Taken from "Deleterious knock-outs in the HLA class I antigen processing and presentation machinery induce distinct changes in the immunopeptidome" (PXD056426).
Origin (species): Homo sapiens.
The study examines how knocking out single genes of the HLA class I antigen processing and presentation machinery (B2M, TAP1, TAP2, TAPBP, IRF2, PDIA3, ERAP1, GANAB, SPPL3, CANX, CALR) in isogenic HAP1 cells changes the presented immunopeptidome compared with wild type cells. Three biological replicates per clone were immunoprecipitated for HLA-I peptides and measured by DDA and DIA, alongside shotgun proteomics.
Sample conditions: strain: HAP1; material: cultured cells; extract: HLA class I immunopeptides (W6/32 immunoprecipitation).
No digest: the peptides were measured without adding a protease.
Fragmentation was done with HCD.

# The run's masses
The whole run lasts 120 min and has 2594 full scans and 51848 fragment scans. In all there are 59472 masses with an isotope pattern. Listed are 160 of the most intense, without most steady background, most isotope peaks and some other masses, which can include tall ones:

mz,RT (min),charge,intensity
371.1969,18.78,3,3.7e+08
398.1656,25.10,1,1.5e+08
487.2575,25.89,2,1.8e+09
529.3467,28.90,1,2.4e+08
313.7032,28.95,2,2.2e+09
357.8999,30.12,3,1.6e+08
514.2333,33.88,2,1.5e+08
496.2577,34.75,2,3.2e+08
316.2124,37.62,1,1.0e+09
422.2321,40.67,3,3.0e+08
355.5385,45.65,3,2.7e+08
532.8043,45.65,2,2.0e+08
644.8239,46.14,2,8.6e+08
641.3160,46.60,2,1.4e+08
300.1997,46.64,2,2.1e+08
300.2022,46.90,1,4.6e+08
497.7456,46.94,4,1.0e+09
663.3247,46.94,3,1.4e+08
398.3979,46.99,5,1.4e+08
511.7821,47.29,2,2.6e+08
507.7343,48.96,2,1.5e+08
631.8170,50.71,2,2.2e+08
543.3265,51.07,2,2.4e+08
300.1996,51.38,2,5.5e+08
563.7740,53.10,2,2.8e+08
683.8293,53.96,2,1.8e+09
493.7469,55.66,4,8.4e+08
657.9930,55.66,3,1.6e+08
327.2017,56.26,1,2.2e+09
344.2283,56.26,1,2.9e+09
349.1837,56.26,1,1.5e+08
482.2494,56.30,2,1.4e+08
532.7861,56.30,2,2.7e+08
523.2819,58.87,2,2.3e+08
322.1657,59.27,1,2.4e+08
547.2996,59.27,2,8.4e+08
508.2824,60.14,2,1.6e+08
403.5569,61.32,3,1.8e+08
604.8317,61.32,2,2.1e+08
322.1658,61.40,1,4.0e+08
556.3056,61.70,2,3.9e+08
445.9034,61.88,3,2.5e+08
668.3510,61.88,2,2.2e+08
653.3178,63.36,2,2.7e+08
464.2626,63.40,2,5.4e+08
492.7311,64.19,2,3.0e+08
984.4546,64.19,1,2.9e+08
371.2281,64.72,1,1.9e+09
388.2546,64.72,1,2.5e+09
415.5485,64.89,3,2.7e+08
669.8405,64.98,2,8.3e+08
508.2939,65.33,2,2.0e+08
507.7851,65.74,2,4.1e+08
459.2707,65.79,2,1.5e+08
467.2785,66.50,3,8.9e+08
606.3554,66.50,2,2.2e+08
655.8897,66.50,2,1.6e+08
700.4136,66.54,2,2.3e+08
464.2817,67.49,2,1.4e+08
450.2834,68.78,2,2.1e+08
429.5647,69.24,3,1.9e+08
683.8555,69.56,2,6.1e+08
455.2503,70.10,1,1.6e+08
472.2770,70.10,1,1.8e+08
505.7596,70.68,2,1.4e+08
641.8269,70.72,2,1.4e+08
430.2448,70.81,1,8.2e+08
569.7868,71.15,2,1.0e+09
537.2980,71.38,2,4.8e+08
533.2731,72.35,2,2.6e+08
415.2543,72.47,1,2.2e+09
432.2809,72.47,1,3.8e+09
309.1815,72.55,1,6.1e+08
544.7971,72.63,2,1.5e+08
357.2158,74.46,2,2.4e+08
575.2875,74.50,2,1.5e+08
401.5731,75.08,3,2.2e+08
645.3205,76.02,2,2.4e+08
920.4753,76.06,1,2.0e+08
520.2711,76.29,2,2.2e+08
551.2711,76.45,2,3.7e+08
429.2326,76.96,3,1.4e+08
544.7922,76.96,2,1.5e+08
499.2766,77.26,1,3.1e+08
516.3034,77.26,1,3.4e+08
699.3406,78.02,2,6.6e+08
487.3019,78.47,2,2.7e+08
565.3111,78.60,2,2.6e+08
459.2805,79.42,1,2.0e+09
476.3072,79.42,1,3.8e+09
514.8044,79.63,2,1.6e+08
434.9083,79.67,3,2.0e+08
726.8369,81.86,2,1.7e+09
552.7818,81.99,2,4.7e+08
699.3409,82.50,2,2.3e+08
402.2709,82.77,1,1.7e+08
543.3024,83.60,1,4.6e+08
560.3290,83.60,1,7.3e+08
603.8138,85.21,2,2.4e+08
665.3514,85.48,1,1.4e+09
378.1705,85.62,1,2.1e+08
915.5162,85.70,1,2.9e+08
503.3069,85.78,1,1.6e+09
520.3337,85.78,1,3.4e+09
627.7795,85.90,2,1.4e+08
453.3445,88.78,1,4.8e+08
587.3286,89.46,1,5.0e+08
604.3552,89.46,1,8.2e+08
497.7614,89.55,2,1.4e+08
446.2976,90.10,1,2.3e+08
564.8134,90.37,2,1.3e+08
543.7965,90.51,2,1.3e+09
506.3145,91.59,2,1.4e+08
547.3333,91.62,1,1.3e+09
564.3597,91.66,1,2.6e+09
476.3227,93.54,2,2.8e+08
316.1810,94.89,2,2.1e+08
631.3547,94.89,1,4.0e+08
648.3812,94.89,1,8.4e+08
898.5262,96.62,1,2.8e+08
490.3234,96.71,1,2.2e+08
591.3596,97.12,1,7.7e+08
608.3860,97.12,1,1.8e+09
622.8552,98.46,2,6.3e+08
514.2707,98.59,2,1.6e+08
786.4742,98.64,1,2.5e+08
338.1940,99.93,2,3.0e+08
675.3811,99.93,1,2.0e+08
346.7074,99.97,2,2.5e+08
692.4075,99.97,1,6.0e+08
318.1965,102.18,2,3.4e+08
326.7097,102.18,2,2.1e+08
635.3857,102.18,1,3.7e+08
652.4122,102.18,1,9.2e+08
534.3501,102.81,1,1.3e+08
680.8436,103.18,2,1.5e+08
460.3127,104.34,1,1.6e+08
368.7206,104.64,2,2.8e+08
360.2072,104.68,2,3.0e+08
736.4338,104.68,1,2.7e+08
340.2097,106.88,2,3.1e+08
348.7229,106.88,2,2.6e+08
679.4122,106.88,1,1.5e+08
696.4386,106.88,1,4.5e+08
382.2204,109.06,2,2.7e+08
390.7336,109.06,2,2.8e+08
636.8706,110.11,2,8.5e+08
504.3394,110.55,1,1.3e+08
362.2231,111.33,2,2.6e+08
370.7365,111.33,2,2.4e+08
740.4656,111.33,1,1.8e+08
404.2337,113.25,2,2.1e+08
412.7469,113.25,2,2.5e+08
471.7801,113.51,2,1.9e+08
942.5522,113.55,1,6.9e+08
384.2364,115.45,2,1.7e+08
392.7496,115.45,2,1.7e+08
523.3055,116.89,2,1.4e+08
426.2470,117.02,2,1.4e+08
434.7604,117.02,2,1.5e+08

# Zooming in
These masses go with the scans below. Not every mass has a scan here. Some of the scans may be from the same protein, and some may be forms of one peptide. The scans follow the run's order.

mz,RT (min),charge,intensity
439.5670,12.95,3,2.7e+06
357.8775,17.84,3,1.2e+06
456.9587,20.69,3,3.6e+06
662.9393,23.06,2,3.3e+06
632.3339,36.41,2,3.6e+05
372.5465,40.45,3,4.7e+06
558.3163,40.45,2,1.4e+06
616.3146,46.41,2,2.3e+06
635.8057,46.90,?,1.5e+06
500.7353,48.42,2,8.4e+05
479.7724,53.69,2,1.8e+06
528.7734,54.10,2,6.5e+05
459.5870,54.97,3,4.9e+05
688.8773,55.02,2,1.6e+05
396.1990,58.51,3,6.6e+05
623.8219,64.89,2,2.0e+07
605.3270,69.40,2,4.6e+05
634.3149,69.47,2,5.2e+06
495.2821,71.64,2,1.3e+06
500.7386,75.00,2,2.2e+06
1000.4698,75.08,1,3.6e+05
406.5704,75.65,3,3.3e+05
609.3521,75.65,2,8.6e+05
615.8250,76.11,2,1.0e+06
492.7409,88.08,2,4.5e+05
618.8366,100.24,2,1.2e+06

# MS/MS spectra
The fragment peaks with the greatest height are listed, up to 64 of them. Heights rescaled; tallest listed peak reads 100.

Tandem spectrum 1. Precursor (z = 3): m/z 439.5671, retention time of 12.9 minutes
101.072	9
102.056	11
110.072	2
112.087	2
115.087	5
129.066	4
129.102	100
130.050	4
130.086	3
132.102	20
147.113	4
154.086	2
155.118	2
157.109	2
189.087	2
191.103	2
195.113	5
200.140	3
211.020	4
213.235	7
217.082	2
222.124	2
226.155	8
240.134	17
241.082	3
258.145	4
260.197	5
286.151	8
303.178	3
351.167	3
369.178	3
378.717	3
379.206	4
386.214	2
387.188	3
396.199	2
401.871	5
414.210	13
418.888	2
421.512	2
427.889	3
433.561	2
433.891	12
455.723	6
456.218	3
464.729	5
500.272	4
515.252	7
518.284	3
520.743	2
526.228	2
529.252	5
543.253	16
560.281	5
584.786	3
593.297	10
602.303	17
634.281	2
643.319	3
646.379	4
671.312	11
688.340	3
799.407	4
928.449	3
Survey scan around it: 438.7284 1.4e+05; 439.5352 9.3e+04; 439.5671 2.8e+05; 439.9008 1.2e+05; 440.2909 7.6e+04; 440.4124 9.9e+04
Peptide candidates: {"REQEQKEEKL": 0.99}
From: A-kinase anchor protein 17A (AKAP17A, Q02040)
Fragment assignments:
immonium Q	101.072
immonium E	102.056
immonium R-NH3	112.087
y1	132.102
y2	260.197
b2	286.151
internal-KEE-H2O	369.178
y6-H2O++	378.717
y6-NH3++	379.206
a3	386.214
internal-KEE	387.188
b3-H2O	396.199
b3	414.210
parent-H2O+++	433.561
parent-NH3+++	433.891
b7-H2O++	455.723
b7-NH3++	456.218
b7++	464.729
y4-H2O	500.272
y4	518.284
b4-NH3	526.228
b8++	529.252
b4	543.253
b9-NH3++	584.786
b9++	593.297
a5	643.319
y5	646.379
b5	671.312
b6	799.407
b7	928.449

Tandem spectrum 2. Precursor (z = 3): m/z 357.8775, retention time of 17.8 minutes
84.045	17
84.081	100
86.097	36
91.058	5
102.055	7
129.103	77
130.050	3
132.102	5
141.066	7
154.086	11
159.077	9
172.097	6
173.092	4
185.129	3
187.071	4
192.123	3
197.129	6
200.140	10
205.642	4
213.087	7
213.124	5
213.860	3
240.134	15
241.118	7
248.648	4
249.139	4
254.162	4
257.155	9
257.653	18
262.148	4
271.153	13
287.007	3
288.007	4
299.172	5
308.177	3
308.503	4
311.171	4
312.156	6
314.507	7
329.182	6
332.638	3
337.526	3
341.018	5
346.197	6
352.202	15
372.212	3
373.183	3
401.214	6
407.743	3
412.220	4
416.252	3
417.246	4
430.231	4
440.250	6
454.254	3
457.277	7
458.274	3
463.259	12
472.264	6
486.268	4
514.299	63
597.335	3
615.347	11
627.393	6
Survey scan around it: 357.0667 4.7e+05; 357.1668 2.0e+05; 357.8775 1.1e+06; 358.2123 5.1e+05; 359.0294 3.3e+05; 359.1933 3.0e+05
Peptide candidates: {"KEAKTPREL": 0.99}
From: Microtubule-associated protein 1S (MAP1S, Q66K74)
Fragment assignments:
immonium E-H2O	84.045
immonium K-NH3	84.081
immonium L/I	86.097
immonium E	102.055
y1	132.102
b2-H2O	240.134
b2-NH3	241.118
y4-H2O++	248.648
y4-NH3++	249.139
y4++	257.653
b5-NH3++	271.153
y5-H2O++	299.172
y5++	308.177
b3-H2O	311.171
b3-NH3	312.156
b3	329.182
parent-NH3+++	352.202
y7++	407.743
y3	417.246
internal-EAKT	430.231
b4-NH3	440.250
b4	457.277
y8-H2O++	463.259
y8++	472.264
y4	514.299
y5-H2O	597.335
y5	615.347

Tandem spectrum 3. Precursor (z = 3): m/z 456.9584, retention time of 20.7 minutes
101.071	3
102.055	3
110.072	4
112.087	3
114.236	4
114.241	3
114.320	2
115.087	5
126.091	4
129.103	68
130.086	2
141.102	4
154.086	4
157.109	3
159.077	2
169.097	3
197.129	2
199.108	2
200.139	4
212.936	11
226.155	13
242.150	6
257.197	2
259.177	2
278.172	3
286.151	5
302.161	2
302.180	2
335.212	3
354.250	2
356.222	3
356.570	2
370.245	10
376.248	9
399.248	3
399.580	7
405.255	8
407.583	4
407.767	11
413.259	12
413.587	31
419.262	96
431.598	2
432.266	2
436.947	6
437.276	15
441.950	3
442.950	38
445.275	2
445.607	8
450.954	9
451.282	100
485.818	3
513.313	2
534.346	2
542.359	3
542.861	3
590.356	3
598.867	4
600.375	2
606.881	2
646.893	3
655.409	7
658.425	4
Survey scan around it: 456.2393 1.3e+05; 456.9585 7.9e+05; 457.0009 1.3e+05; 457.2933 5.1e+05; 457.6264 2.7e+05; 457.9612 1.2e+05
Peptide candidates: {"REIRRKLREL": 0.50, "RELRRKIREL": 0.50}
From: Protein BEX3 (BEX3, Q00994) (or a close relative)
Fragment assignments for the first candidate:
immonium E	102.055
immonium R-NH3	112.087
b4++	278.172
b2	286.151
b5++	356.222
y6++	407.767
parent-H2O+++	450.954
parent-NH3+++	451.282
y7++	485.818
y8++	542.359
y8++ isotope	542.861
y9++	606.881
y5	658.425

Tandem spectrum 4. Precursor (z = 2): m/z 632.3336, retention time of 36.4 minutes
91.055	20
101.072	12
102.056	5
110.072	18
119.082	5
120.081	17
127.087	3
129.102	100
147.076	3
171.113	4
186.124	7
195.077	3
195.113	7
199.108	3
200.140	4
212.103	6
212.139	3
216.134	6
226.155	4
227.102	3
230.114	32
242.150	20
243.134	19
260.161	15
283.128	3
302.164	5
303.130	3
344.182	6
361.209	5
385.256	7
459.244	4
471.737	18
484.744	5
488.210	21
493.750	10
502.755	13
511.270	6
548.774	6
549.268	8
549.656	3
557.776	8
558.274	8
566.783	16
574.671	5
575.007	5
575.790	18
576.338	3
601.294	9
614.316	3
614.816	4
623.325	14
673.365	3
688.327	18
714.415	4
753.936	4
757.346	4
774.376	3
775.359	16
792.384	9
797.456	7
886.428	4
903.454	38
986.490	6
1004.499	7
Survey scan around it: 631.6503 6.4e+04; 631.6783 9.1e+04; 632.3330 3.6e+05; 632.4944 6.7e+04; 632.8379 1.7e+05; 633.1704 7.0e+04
Peptide candidates: {"RESDLSSKTQL": 0.99}
From: Kinectin (KTN1, Q86UP2)
Fragment assignments:
immonium Q	101.072
immonium E	102.056
y2-H2O	242.150
y2-NH3	243.134
y2	260.161
y3-NH3	344.182
y3	361.209
b4	488.210
b9-H2O++	493.750
b9++	502.755
b10-H2O++	557.776
b10-NH3++	558.274
b10++	566.783
y5	576.338
b5	601.294
parent-H2O++	623.325
b6	688.327
b7-H2O	757.346
b7	775.359
b8-NH3	886.428
b8	903.454
b9-H2O	986.490
b9	1004.499

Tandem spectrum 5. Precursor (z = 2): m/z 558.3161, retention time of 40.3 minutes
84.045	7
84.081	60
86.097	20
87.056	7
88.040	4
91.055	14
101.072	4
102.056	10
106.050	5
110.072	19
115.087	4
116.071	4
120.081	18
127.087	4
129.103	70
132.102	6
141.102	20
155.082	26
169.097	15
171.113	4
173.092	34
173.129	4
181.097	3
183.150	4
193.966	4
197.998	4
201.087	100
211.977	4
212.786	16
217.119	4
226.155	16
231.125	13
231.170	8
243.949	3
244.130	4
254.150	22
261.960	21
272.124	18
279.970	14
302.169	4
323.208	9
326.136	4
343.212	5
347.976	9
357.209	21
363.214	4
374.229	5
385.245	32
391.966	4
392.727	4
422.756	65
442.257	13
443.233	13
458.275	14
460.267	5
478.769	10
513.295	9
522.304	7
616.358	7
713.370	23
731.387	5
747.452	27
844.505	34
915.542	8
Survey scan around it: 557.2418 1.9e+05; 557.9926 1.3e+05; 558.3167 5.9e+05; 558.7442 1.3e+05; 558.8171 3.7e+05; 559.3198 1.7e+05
Peptide candidates: {"AEAPPKHPGVL": 0.99}
From: BAG family molecular chaperone regulator 3 (BAG3, O95817)
Fragment assignments:
immonium E-H2O	84.045
immonium K-NH3	84.081
immonium L/I	86.097
immonium E	102.056
immonium H	110.072
internal-PG-CO	127.087
y1	132.102
internal-AP-CO	141.102
internal-PG	155.082
internal-AP	169.097
a2	173.092
b2	201.087
internal-PK	226.155
y2	231.170
a3	244.130
internal-PGV	254.150
b3	272.124
internal-PPK	323.208
internal-PKH	363.214
y7++	374.229
y4	385.245
y8++	422.756
b9++	443.233
y9++	458.275
internal-PPKH	460.267
y5	522.304
internal-PKHPGV	616.358
b7-H2O	713.370
b7	731.387
y7	747.452
y8	844.505
y9	915.542

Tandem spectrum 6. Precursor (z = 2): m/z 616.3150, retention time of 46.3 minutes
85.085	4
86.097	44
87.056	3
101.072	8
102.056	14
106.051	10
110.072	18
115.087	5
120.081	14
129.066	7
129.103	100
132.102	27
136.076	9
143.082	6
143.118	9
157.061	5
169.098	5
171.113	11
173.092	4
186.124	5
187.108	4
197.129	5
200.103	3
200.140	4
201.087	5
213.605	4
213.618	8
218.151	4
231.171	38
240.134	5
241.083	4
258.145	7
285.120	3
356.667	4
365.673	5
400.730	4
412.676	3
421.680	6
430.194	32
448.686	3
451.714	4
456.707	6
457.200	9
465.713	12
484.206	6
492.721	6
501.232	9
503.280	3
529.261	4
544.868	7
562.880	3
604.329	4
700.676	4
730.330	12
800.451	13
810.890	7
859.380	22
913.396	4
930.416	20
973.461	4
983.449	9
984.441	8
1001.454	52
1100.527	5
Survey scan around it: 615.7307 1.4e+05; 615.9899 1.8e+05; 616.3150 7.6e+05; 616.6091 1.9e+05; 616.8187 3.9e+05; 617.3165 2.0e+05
Peptide candidates: {"KEENTQEAAVL": 0.99}
From: RNA-binding protein FXR1 (FXR1, P51114)
Fragment assignments:
immonium L/I	86.097
immonium N	87.056
immonium Q	101.072
immonium E	102.056
internal-AA-CO	115.087
y1	132.102
internal-AA	143.082
internal-AV-CO	143.118
internal-AV	171.113
internal-EA-CO	173.092
internal-EA	201.087
y2	231.171
b2-H2O	240.134
b2	258.145
b6-H2O++	356.667
b6++	365.673
b7-NH3++	421.680
b7++	430.194
b8-H2O++	456.707
b8-NH3++	457.200
b8++	465.713
b4-NH3	484.206
b9-NH3++	492.721
b4	501.232
b7	859.380
b8-NH3	913.396
b8	930.416
a9	973.461
b9-H2O	983.449
b9	1001.454
b10	1100.527

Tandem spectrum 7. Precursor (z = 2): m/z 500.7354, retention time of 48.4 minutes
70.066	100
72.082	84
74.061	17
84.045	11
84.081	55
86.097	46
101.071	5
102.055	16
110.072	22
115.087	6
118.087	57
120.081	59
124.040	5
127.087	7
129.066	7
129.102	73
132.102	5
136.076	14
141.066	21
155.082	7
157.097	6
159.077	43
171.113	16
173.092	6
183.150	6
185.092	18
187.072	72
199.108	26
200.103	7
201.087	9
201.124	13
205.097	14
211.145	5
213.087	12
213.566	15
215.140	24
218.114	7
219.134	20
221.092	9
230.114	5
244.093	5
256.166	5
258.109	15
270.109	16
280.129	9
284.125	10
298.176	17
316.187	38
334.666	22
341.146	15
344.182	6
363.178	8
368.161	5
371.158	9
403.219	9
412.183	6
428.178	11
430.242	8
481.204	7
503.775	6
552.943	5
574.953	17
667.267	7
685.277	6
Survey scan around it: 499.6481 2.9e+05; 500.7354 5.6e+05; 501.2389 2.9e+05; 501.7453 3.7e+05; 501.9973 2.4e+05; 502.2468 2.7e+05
Peptide candidates: {"GEAGPDASPTV": 0.99}
From: Microtubule-associated protein 1S (MAP1S, Q66K74)
Fragment assignments:
immonium P	70.066
immonium V	72.082
immonium T	74.061
immonium E-H2O	84.045
internal-AG-CO	101.071
immonium E	102.055
y1	118.087
internal-GP-CO	127.087
internal-AG	129.066
internal-GP	155.082
internal-SP-CO	157.097
a2	159.077
internal-PT-CO	171.113
internal-EA-CO	173.092
internal-SP	185.092
b2	187.072
internal-PT	199.108
internal-EA	201.087
y2-H2O	201.124
internal-PD	213.087
y2	219.134
a3	230.114
b3	258.109
internal-GPD	270.109
internal-PDA	284.125
y3-H2O	298.176
y3	316.187
internal-AGPD	341.146
internal-PDAS	371.158
y4	403.219
b5	412.183
b8-H2O	667.267
b8	685.277

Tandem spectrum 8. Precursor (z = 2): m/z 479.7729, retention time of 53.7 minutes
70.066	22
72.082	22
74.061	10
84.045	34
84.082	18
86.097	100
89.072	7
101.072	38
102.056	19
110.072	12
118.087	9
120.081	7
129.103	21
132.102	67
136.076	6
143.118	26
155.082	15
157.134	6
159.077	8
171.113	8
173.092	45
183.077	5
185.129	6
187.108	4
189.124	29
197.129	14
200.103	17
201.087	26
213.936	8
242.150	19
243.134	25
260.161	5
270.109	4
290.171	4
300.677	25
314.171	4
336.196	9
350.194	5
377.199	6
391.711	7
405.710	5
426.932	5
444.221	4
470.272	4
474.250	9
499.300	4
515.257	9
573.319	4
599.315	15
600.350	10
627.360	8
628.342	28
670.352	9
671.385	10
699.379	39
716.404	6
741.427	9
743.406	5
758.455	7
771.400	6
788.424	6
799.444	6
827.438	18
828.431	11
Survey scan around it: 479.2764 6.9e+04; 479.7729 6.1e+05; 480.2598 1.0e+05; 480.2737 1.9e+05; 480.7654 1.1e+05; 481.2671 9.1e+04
Peptide candidates: {"AESRALAQL": 0.99}
From: Nicotinate phosphoribosyltransferase (NAPRT, Q6XQN6)
Fragment assignments:
immonium E-H2O	84.045
immonium L/I	86.097
immonium Q	101.072
immonium E	102.056
y1	132.102
internal-AL-CO	157.134
a2	173.092
b2-H2O	183.077
internal-AL	185.129
internal-AQ	200.103
b2	201.087
y2-H2O	242.150
y2-NH3	243.134
y2	260.161
b3-H2O	270.109
y3-NH3	314.171
b7++	350.194
b8-NH3++	405.710
b4	444.221
b5	515.257
a6	600.350
b6	628.342
a7	671.385
b7	699.379
y7-NH3	741.427
y7	758.455
a8	799.444
b8	827.438

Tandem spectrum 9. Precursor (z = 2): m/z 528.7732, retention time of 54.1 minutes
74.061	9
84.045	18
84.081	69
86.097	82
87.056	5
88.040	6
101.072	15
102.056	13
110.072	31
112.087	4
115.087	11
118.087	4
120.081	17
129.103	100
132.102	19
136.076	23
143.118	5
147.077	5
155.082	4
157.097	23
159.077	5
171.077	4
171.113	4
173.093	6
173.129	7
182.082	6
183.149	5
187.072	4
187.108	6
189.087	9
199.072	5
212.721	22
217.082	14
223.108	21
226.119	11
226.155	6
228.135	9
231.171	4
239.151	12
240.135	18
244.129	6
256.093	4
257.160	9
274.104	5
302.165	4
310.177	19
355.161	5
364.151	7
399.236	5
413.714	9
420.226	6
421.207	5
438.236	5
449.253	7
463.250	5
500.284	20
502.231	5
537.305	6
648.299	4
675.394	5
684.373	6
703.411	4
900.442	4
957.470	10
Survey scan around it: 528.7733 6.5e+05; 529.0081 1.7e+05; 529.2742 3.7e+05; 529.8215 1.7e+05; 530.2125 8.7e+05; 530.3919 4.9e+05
Peptide candidates: {"VGSEFVQKY": 0.99}
From: 26S proteasome regulatory subunit 6B (PSMC4, P43686)
Fragment assignments:
immonium E-H2O	84.045
immonium K-NH3	84.081
immonium Q	101.072
immonium E	102.056
immonium F	120.081
a2	129.103
immonium Y	136.076
b2	157.097
y1	182.082
b3-H2O	226.119
b3	244.129
internal-GSE-H2O	256.093
internal-GSE	274.104
y2	310.177
b4-H2O	355.161
internal-SEF	364.151
y3-H2O	420.226
y3-NH3	421.207
y3	438.236
b5-H2O	502.231
y4	537.305
y5	684.373
y7	900.442
y8	957.470

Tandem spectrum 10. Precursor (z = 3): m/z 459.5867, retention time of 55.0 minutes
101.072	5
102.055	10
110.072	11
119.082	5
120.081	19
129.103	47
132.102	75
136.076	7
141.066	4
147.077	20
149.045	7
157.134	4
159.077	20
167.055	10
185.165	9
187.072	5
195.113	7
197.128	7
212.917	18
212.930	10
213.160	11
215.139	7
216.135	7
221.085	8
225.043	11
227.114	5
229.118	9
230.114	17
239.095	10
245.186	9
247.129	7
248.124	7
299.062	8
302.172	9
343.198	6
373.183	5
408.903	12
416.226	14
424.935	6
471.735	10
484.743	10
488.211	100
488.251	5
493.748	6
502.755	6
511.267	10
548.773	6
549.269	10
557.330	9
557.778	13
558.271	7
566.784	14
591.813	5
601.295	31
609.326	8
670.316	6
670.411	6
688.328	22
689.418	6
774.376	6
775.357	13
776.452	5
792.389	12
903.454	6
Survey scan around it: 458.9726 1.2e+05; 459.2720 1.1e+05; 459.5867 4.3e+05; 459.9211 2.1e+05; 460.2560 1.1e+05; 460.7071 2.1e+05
Relative to scan 4, the neutral mass is about 113.09 Da heavier. Recurring here: scan 4's b4, b5, b6, b7, b8, b9++ and b10++. Moved by the same mass: scan 4's y5 to 689.418 (y6 here).
Peptide candidates: {"RESDLSSKTQLL": 0.99}
From: Kinectin (KTN1, Q86UP2)
Fragment assignments:
immonium Q	101.072
immonium E	102.055
y1	132.102
internal-SK	216.135
internal-DL	229.118
internal-TQ	230.114
y2	245.186
internal-TQL	343.198
b3	373.183
b4	488.211
b9-H2O++	493.748
b9++	502.755
b10-H2O++	557.778
b10-NH3++	558.271
b10++	566.784
b5	601.295
b6-H2O	670.316
b6	688.328
y6	689.418
b7	775.357
y7	776.452
b8	903.454

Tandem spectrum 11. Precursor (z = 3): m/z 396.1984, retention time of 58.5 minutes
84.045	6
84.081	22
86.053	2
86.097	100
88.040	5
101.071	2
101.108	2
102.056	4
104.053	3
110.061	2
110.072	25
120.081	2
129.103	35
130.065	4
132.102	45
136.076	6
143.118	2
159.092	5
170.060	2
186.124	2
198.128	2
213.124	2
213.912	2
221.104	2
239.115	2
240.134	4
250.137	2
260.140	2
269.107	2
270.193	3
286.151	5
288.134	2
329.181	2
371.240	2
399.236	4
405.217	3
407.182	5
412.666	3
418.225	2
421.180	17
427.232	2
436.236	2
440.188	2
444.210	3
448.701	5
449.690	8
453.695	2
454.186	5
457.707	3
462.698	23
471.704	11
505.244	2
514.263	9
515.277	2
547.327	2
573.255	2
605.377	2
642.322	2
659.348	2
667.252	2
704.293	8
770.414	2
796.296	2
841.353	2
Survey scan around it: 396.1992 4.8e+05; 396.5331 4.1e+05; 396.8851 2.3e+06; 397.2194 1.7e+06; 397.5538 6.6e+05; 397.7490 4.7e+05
Peptide candidates: {"KEADEMHTLL": 0.99}
From: Kinectin (KTN1, Q86UP2)
Fragment assignments:
immonium E-H2O	84.045
immonium K-NH3	84.081
immonium L/I	86.097
immonium D	88.040
a1	101.108
immonium E	102.056
immonium M	104.053
immonium H	110.072
y1	132.102
internal-HT-H2O	221.104
internal-HT	239.115
b2-H2O	240.134
internal-MH	269.107
b3	329.181
b7-NH3++	412.666
b7++	421.180
b4	444.210
b8-H2O++	462.698
b8++	471.704
b5	573.255
b6	704.293
b7	841.353
Another precursor seems to contribute: RELDQKTWL (3+, m/z 396.89): b2 286.151, b3 399.236, b4 514.263, y4 547.327, b5 642.322, b6 770.414

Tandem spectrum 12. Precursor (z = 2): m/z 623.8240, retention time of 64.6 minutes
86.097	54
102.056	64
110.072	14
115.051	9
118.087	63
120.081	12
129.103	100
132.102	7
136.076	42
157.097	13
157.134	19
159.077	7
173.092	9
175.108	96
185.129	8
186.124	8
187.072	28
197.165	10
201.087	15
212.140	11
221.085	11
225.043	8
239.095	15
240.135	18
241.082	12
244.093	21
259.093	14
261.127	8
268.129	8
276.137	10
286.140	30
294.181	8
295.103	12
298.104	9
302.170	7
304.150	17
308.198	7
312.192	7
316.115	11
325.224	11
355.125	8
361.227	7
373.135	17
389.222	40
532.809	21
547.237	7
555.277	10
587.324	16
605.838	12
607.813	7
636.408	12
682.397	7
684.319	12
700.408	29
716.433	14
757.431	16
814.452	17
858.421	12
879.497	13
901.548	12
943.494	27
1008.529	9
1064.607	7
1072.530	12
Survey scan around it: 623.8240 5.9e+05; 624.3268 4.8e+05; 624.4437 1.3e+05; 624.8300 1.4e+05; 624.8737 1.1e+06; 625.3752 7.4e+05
Peptide candidates: {"KM(ox)LPTLGGEEGV": 0.99}
From: General transcription factor 3C polypeptide 5 (GTF3C5, Q9Y5Q8)
Fragment assignments:
immonium L/I	86.097
immonium E	102.056
y1	118.087
y2-H2O	157.097
y2	175.108
b2-CH4SO	212.140
internal-GGE	244.093
b2	276.137
y3-H2O	286.140
internal-LPT-H2O	294.181
internal-GEE-H2O	298.104
y3	304.150
internal-LPT	312.192
internal-GEE	316.115
b3-CH4SO	325.224
a3	361.227
internal-GGEE	373.135
b3	389.222
y6	547.237
internal-PTLGGE	555.277
b5	587.324
b6-CH4SO	636.408
b6-H2O	682.397
b6	700.408
b7	757.431
b8	814.452
y9	858.421
b9-CH4SO	879.497
b9	943.494
b10	1072.530

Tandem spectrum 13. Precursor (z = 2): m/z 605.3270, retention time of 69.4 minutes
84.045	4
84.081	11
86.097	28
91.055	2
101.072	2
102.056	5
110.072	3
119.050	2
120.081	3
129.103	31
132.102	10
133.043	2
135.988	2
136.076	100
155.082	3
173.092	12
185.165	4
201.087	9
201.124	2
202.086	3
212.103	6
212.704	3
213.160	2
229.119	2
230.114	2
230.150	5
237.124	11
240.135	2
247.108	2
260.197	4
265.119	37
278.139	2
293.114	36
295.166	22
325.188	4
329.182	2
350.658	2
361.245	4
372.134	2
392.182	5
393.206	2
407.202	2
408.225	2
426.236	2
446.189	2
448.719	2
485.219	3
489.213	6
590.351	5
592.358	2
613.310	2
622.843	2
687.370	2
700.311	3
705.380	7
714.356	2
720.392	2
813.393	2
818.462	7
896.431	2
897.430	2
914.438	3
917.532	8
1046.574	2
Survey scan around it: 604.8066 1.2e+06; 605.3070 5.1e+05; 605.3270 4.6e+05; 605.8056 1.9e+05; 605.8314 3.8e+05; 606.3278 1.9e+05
Peptide candidates: {"YEVIDTQTKL": 0.99}
From: SNF-related serine/threonine-protein kinase (SNRK, Q9NRH2)
Fragment assignments:
immonium E-H2O	84.045
immonium K-NH3	84.081
immonium L/I	86.097
immonium Q	101.072
immonium E	102.056
y1	132.102
immonium Y	136.076
internal-VI-CO	185.165
internal-EV-CO	201.124
internal-TQ-H2O	212.103
internal-VI	213.160
internal-EV	229.119
internal-TQ	230.114
internal-TK	230.150
y2	260.197
a2	265.119
b2	293.114
y3	361.245
b3	392.182
internal-DTQT	446.189
y5	590.351
y6-H2O	687.370
y6	705.380
y7	818.462
y8	917.532
y9	1046.574

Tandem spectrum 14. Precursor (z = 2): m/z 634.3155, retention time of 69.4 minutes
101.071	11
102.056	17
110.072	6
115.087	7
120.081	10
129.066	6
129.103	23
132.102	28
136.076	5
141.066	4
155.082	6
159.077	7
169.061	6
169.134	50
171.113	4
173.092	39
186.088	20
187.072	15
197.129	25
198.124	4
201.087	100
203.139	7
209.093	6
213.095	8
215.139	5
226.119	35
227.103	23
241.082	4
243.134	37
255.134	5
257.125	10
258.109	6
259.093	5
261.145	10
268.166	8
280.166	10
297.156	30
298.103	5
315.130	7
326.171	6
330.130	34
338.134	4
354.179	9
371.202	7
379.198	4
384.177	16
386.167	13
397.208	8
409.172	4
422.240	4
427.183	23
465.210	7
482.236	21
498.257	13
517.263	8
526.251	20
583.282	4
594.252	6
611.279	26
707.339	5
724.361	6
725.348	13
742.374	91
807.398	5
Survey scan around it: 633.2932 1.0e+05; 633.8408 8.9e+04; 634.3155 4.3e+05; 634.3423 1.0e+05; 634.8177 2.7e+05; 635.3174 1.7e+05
Peptide candidates: {"AEEPVPQAGQEL": 0.99}
From: Nicotinate phosphoribosyltransferase (NAPRT, Q6XQN6)
Fragment assignments:
immonium Q	101.071
immonium E	102.056
internal-AG	129.066
y1	132.102
internal-PV-CO	169.134
a2	173.092
internal-GQ	186.088
internal-PV	197.129
internal-PQ-CO	198.124
b2	201.087
internal-EP-H2O	209.093
internal-PQ	226.119
internal-EP	227.103
internal-EE-H2O	241.082
y2-H2O	243.134
internal-QAG	257.125
internal-QE	258.109
internal-EE	259.093
y2	261.145
internal-PQA	297.156
internal-GQE	315.130
internal-EPV	326.171
b3	330.130
internal-PQAG	354.179
internal-AGQE	386.167
b4-H2O	409.172
internal-PVPQ	422.240
b4	427.183
internal-PQAGQ	482.236
a5	498.257
y5	517.263
b5	526.251
internal-PQAGQE	611.279
y7-H2O	724.361
y7-NH3	725.348
y7	742.374

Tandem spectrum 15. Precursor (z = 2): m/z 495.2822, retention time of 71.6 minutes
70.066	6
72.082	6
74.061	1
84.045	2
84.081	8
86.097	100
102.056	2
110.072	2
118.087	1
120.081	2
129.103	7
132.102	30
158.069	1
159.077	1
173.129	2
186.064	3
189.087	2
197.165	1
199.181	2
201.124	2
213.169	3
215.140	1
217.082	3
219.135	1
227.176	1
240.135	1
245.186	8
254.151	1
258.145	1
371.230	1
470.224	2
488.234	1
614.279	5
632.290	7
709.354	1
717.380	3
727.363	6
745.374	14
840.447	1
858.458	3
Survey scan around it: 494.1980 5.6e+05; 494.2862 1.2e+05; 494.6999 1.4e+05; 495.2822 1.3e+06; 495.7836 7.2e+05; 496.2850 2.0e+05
Peptide candidates: {"KESEGTLLL": 0.70, "KEESSALLL": 0.25}
From: Tudor and KH domain-containing protein (TDRKH, Q9Y2W6), if the peptide is right
Fragment assignments for the first candidate:
immonium T	74.061
immonium E-H2O	84.045
immonium K-NH3	84.081
immonium L/I	86.097
immonium E	102.056
y1	132.102
internal-GT	159.077
internal-ES-CO	189.087
internal-TL	215.140
internal-ES	217.082
y2-H2O	227.176
b2-H2O	240.135
y2	245.186
b2	258.145
b6-H2O	614.279
b6	632.290
a7	717.380
b7-H2O	727.363
b7	745.374
b8-H2O	840.447
b8	858.458

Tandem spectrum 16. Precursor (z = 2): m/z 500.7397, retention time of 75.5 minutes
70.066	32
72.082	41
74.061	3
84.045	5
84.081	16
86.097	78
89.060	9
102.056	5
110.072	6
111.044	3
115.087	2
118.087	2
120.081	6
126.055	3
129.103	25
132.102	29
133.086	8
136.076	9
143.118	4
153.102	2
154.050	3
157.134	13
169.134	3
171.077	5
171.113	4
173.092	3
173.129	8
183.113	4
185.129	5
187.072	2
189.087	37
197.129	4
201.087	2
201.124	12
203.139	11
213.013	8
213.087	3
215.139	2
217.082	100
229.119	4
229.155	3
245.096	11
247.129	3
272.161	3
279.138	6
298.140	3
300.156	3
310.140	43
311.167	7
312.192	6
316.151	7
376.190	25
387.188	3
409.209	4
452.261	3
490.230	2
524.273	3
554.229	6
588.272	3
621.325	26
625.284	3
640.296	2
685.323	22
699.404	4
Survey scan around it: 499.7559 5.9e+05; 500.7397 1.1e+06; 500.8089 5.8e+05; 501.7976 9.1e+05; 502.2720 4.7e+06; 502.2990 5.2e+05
Peptide candidates: {"SEVPPDPM(ox)L": 0.99}
From: Nicotinate phosphoribosyltransferase (NAPRT, Q6XQN6)
Fragment assignments:
immonium P	70.066
immonium V	72.082
immonium E-H2O	84.045
immonium L/I	86.097
immonium E	102.056
y1	132.102
internal-VP-CO	169.134
a2	189.087
internal-VP	197.129
internal-EV-CO	201.124
internal-PD	213.087
y2-CH4SO	215.139
b2	217.082
internal-EV	229.119
internal-PM(ox)	245.096
y2	279.138
b3-H2O	298.140
internal-PPD	310.140
y3-CH4SO	312.192
b3	316.151
y3	376.190
internal-VPPD	409.209
y5-CH4SO	524.273
internal-PPDPM(ox)	554.229
y5	588.272
y6-CH4SO	621.325
b6	625.284
y6	685.323

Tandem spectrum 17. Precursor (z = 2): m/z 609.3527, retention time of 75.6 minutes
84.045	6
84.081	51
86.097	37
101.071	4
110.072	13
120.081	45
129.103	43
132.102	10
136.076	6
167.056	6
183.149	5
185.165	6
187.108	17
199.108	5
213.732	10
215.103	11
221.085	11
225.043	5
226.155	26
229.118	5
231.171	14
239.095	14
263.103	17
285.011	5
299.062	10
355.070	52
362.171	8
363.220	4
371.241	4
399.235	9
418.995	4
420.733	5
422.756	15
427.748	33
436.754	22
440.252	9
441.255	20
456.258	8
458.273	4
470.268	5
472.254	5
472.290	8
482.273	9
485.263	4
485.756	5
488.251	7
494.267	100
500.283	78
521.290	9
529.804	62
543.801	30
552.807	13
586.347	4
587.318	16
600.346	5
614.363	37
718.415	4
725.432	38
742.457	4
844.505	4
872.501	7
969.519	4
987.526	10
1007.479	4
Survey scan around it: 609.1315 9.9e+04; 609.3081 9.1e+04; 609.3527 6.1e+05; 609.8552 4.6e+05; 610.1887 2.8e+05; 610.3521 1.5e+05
Peptide candidates: {"RELTPKFDVI": 0.99}
From: N(6)-adenosine-methyltransferase non-catalytic subunit METTL14 (METTL14, Q9HCE5)
Fragment assignments:
immonium E-H2O	84.045
immonium K-NH3	84.081
immonium L/I	86.097
immonium F	120.081
y1	132.102
internal-DV-CO	187.108
internal-TP	199.108
internal-DV	215.103
internal-PK	226.155
y2	231.171
internal-FD	263.103
internal-FDV	362.171
b6++	363.220
a3	371.241
b3	399.235
b7-H2O++	427.748
b7++	436.754
a4	472.290
b4-H2O	482.273
b8-H2O++	485.263
b8-NH3++	485.756
internal-PKFD	488.251
b8++	494.267
b4	500.283
b9++	543.801
internal-PKFDV	587.318
parent-H2O++	600.346
y6	718.415
b6	725.432
a7	844.505
b7	872.501
b8-H2O	969.519
b8	987.526

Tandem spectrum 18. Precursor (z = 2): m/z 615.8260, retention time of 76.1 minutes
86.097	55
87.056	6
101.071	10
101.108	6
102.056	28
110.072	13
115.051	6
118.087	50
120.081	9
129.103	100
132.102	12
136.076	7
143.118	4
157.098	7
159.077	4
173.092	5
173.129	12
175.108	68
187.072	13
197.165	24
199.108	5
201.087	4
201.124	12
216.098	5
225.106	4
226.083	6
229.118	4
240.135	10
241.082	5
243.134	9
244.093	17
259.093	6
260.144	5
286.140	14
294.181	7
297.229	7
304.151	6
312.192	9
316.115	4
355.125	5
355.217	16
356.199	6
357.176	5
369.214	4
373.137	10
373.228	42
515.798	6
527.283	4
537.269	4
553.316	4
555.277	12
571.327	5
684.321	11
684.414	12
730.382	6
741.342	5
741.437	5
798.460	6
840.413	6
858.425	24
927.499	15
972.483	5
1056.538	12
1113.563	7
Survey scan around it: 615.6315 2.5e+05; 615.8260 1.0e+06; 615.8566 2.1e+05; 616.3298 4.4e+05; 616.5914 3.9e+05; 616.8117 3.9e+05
Compared with scan 12, this peptide measures about 16.00 Da lighter. Recurring here: that scan's y1, y2, y3 and y9. Moved by the same mass: scan 12's b2 to 260.144, b3 to 373.228, b5 to 571.327, b6 to 684.414, b7 to 741.437.
Peptide candidates: {"KMLPTLGGEEGV": 0.99}
From: General transcription factor 3C polypeptide 5 (GTF3C5, Q9Y5Q8)
Fragment assignments:
immonium L/I	86.097
internal-GG-CO	87.056
a1	101.108
immonium E	102.056
internal-GG	115.051
y1	118.087
y2-H2O	157.098
internal-GE-CO	159.077
y2	175.108
internal-GE	187.072
internal-PT	199.108
internal-GGE-H2O	226.083
internal-EE-H2O	241.082
internal-GGE	244.093
internal-EE	259.093
b2	260.144
y3-H2O	286.140
internal-LPT-H2O	294.181
y3	304.151
internal-LPT	312.192
internal-GEE	316.115
b3-H2O	355.217
b3-NH3	356.199
internal-LGGE	357.176
internal-PTLG	369.214
internal-GGEE	373.137
b3	373.228
b5-H2O	553.316
internal-PTLGGE	555.277
b5	571.327
b6	684.414
b7	741.437
b8	798.460
y9-H2O	840.413
y9	858.425
b9	927.499
b10	1056.538
b11	1113.563

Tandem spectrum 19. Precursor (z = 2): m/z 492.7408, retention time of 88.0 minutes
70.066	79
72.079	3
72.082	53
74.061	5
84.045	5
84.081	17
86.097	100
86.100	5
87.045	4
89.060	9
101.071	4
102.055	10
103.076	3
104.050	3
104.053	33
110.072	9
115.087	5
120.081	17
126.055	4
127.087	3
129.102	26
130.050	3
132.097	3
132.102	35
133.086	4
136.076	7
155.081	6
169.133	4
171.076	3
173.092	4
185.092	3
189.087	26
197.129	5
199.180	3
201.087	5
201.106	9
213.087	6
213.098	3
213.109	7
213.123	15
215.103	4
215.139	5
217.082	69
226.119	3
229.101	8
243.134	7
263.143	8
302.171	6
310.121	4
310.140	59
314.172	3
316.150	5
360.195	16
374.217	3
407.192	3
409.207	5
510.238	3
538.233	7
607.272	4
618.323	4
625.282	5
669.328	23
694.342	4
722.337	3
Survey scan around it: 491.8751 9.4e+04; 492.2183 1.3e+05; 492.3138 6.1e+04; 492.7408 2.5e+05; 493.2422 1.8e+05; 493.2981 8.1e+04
Compared with scan 16, this peptide measures about 16.00 Da lighter. The peaks in common include scan 16's b2, b3, b6 and y1. Shifted by that mass: scan 16's y2 to 263.143, y3 to 360.195, y6 to 669.328.
Peptide candidates: {"SEVPPDPML": 0.99}
From: Nicotinate phosphoribosyltransferase (NAPRT, Q6XQN6)
Fragment assignments:
immonium P	70.066
immonium V	72.082
immonium E-H2O	84.045
immonium L/I	86.097
immonium E	102.055
immonium M	104.053
y1	132.102
internal-VP-CO	169.133
internal-PD-CO	185.092
a2	189.087
internal-VP	197.129
internal-PM-CO	201.106
internal-PD	213.087
b2	217.082
internal-PM	229.101
y2	263.143
internal-PPD	310.140
b3	316.150
y3	360.195
internal-PPDP	407.192
internal-VPPD	409.207
internal-PPDPM	538.233
b6-H2O	607.272
b6	625.282
y6	669.328
a7	694.342
b7	722.337

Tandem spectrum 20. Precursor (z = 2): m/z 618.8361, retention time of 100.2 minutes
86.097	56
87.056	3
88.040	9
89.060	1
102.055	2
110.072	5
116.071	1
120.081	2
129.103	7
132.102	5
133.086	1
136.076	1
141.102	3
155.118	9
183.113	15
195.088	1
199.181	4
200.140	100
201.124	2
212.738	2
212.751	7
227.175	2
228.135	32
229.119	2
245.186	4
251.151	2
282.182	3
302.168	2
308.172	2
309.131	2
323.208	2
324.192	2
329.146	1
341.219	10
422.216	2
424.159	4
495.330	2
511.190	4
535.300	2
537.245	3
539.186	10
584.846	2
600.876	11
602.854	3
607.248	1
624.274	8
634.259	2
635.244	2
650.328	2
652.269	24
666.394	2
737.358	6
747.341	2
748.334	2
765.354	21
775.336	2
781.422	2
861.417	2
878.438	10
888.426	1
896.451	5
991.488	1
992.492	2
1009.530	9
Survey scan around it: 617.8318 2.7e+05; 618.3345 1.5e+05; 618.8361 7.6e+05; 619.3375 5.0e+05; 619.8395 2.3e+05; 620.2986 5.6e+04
Peptide candidates: {"NLLDDNGHIIL": 0.99}
From: T-box transcription factor TBX1 (TBX1, O43435) (or a close relative)
Fragment assignments:
immonium L/I	86.097
a1	87.056
immonium D	88.040
immonium H	110.072
y1	132.102
internal-GH	195.088
a2	200.140
internal-LD-CO	201.124
y2-H2O	227.175
b2	228.135
internal-LD	229.119
y2	245.186
internal-HI	251.151
internal-GHI	308.172
internal-NGH	309.131
b3-H2O	323.208
b3-NH3	324.192
b3	341.219
internal-NGHI	422.216
internal-DNGH	424.159
y4	495.330
y6	666.394
y7	781.422
y8-H2O	878.438
y8	896.451
y9	1009.530

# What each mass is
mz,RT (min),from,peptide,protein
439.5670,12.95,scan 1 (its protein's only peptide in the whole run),REQEQKEEKL,AKAP17A (rests on one peptide)
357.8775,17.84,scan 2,KEAKTPREL,MAP1S
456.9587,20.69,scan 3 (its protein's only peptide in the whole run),REIRRKLREL (I or L uncertain),BEX3 (or a close relative) (rests on one peptide)
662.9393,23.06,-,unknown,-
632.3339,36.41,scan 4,RESDLSSKTQL,KTN1
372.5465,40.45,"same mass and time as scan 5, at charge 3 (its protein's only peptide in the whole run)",AEAPPKHPGVL,BAG3 (rests on one peptide)
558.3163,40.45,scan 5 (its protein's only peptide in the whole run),AEAPPKHPGVL,BAG3 (rests on one peptide)
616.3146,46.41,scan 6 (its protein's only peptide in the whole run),KEENTQEAAVL,FXR1 (rests on one peptide)
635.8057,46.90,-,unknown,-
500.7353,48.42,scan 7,GEAGPDASPTV,MAP1S
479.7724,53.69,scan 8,AESRALAQL,NAPRT
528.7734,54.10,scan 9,VGSEFVQKY,PSMC4
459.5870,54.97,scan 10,RESDLSSKTQLL,KTN1
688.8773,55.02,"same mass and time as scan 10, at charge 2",RESDLSSKTQLL,KTN1
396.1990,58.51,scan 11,KEADEMHTLL,KTN1
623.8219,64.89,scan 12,KM(ox)LPTLGGEEGV,GTF3C5
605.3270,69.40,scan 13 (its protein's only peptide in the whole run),YEVIDTQTKL,SNRK (rests on one peptide)
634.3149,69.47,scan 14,AEEPVPQAGQEL,NAPRT
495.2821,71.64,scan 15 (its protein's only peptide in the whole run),KESEGTLLL (uncertain),"TDRKH, if the peptide is right (rests on one peptide)"
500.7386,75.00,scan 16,SEVPPDPM(ox)L,NAPRT
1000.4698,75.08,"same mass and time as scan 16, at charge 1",SEVPPDPM(ox)L,NAPRT
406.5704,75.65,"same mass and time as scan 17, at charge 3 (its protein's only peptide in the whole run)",RELTPKFDVI,METTL14 (rests on one peptide)
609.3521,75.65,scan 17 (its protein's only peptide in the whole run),RELTPKFDVI,METTL14 (rests on one peptide)
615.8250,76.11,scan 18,KMLPTLGGEEGV,GTF3C5
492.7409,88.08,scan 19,SEVPPDPML,NAPRT
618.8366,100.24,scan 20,NLLDDNGHIIL,TBX1 (or a close relative)

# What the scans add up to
- Scans 2 and 7: 2 peptides of Microtubule-associated protein 1S (MAP1S, Q66K74). These scans cover residues 517-525 and 662-672 of its 1059 residues.
- Scans 4, 10 and 11: 3 peptides of Kinectin (KTN1, Q86UP2). These scans cover residues 952-963 and 1123-1132 of its 1357 residues.
- Scans 8, 14, 16 and 19: 3 peptides of Nicotinate phosphoribosyltransferase (NAPRT, Q6XQN6). These scans cover residues 222-230, 441-452 and 491-499 of its 538 residues.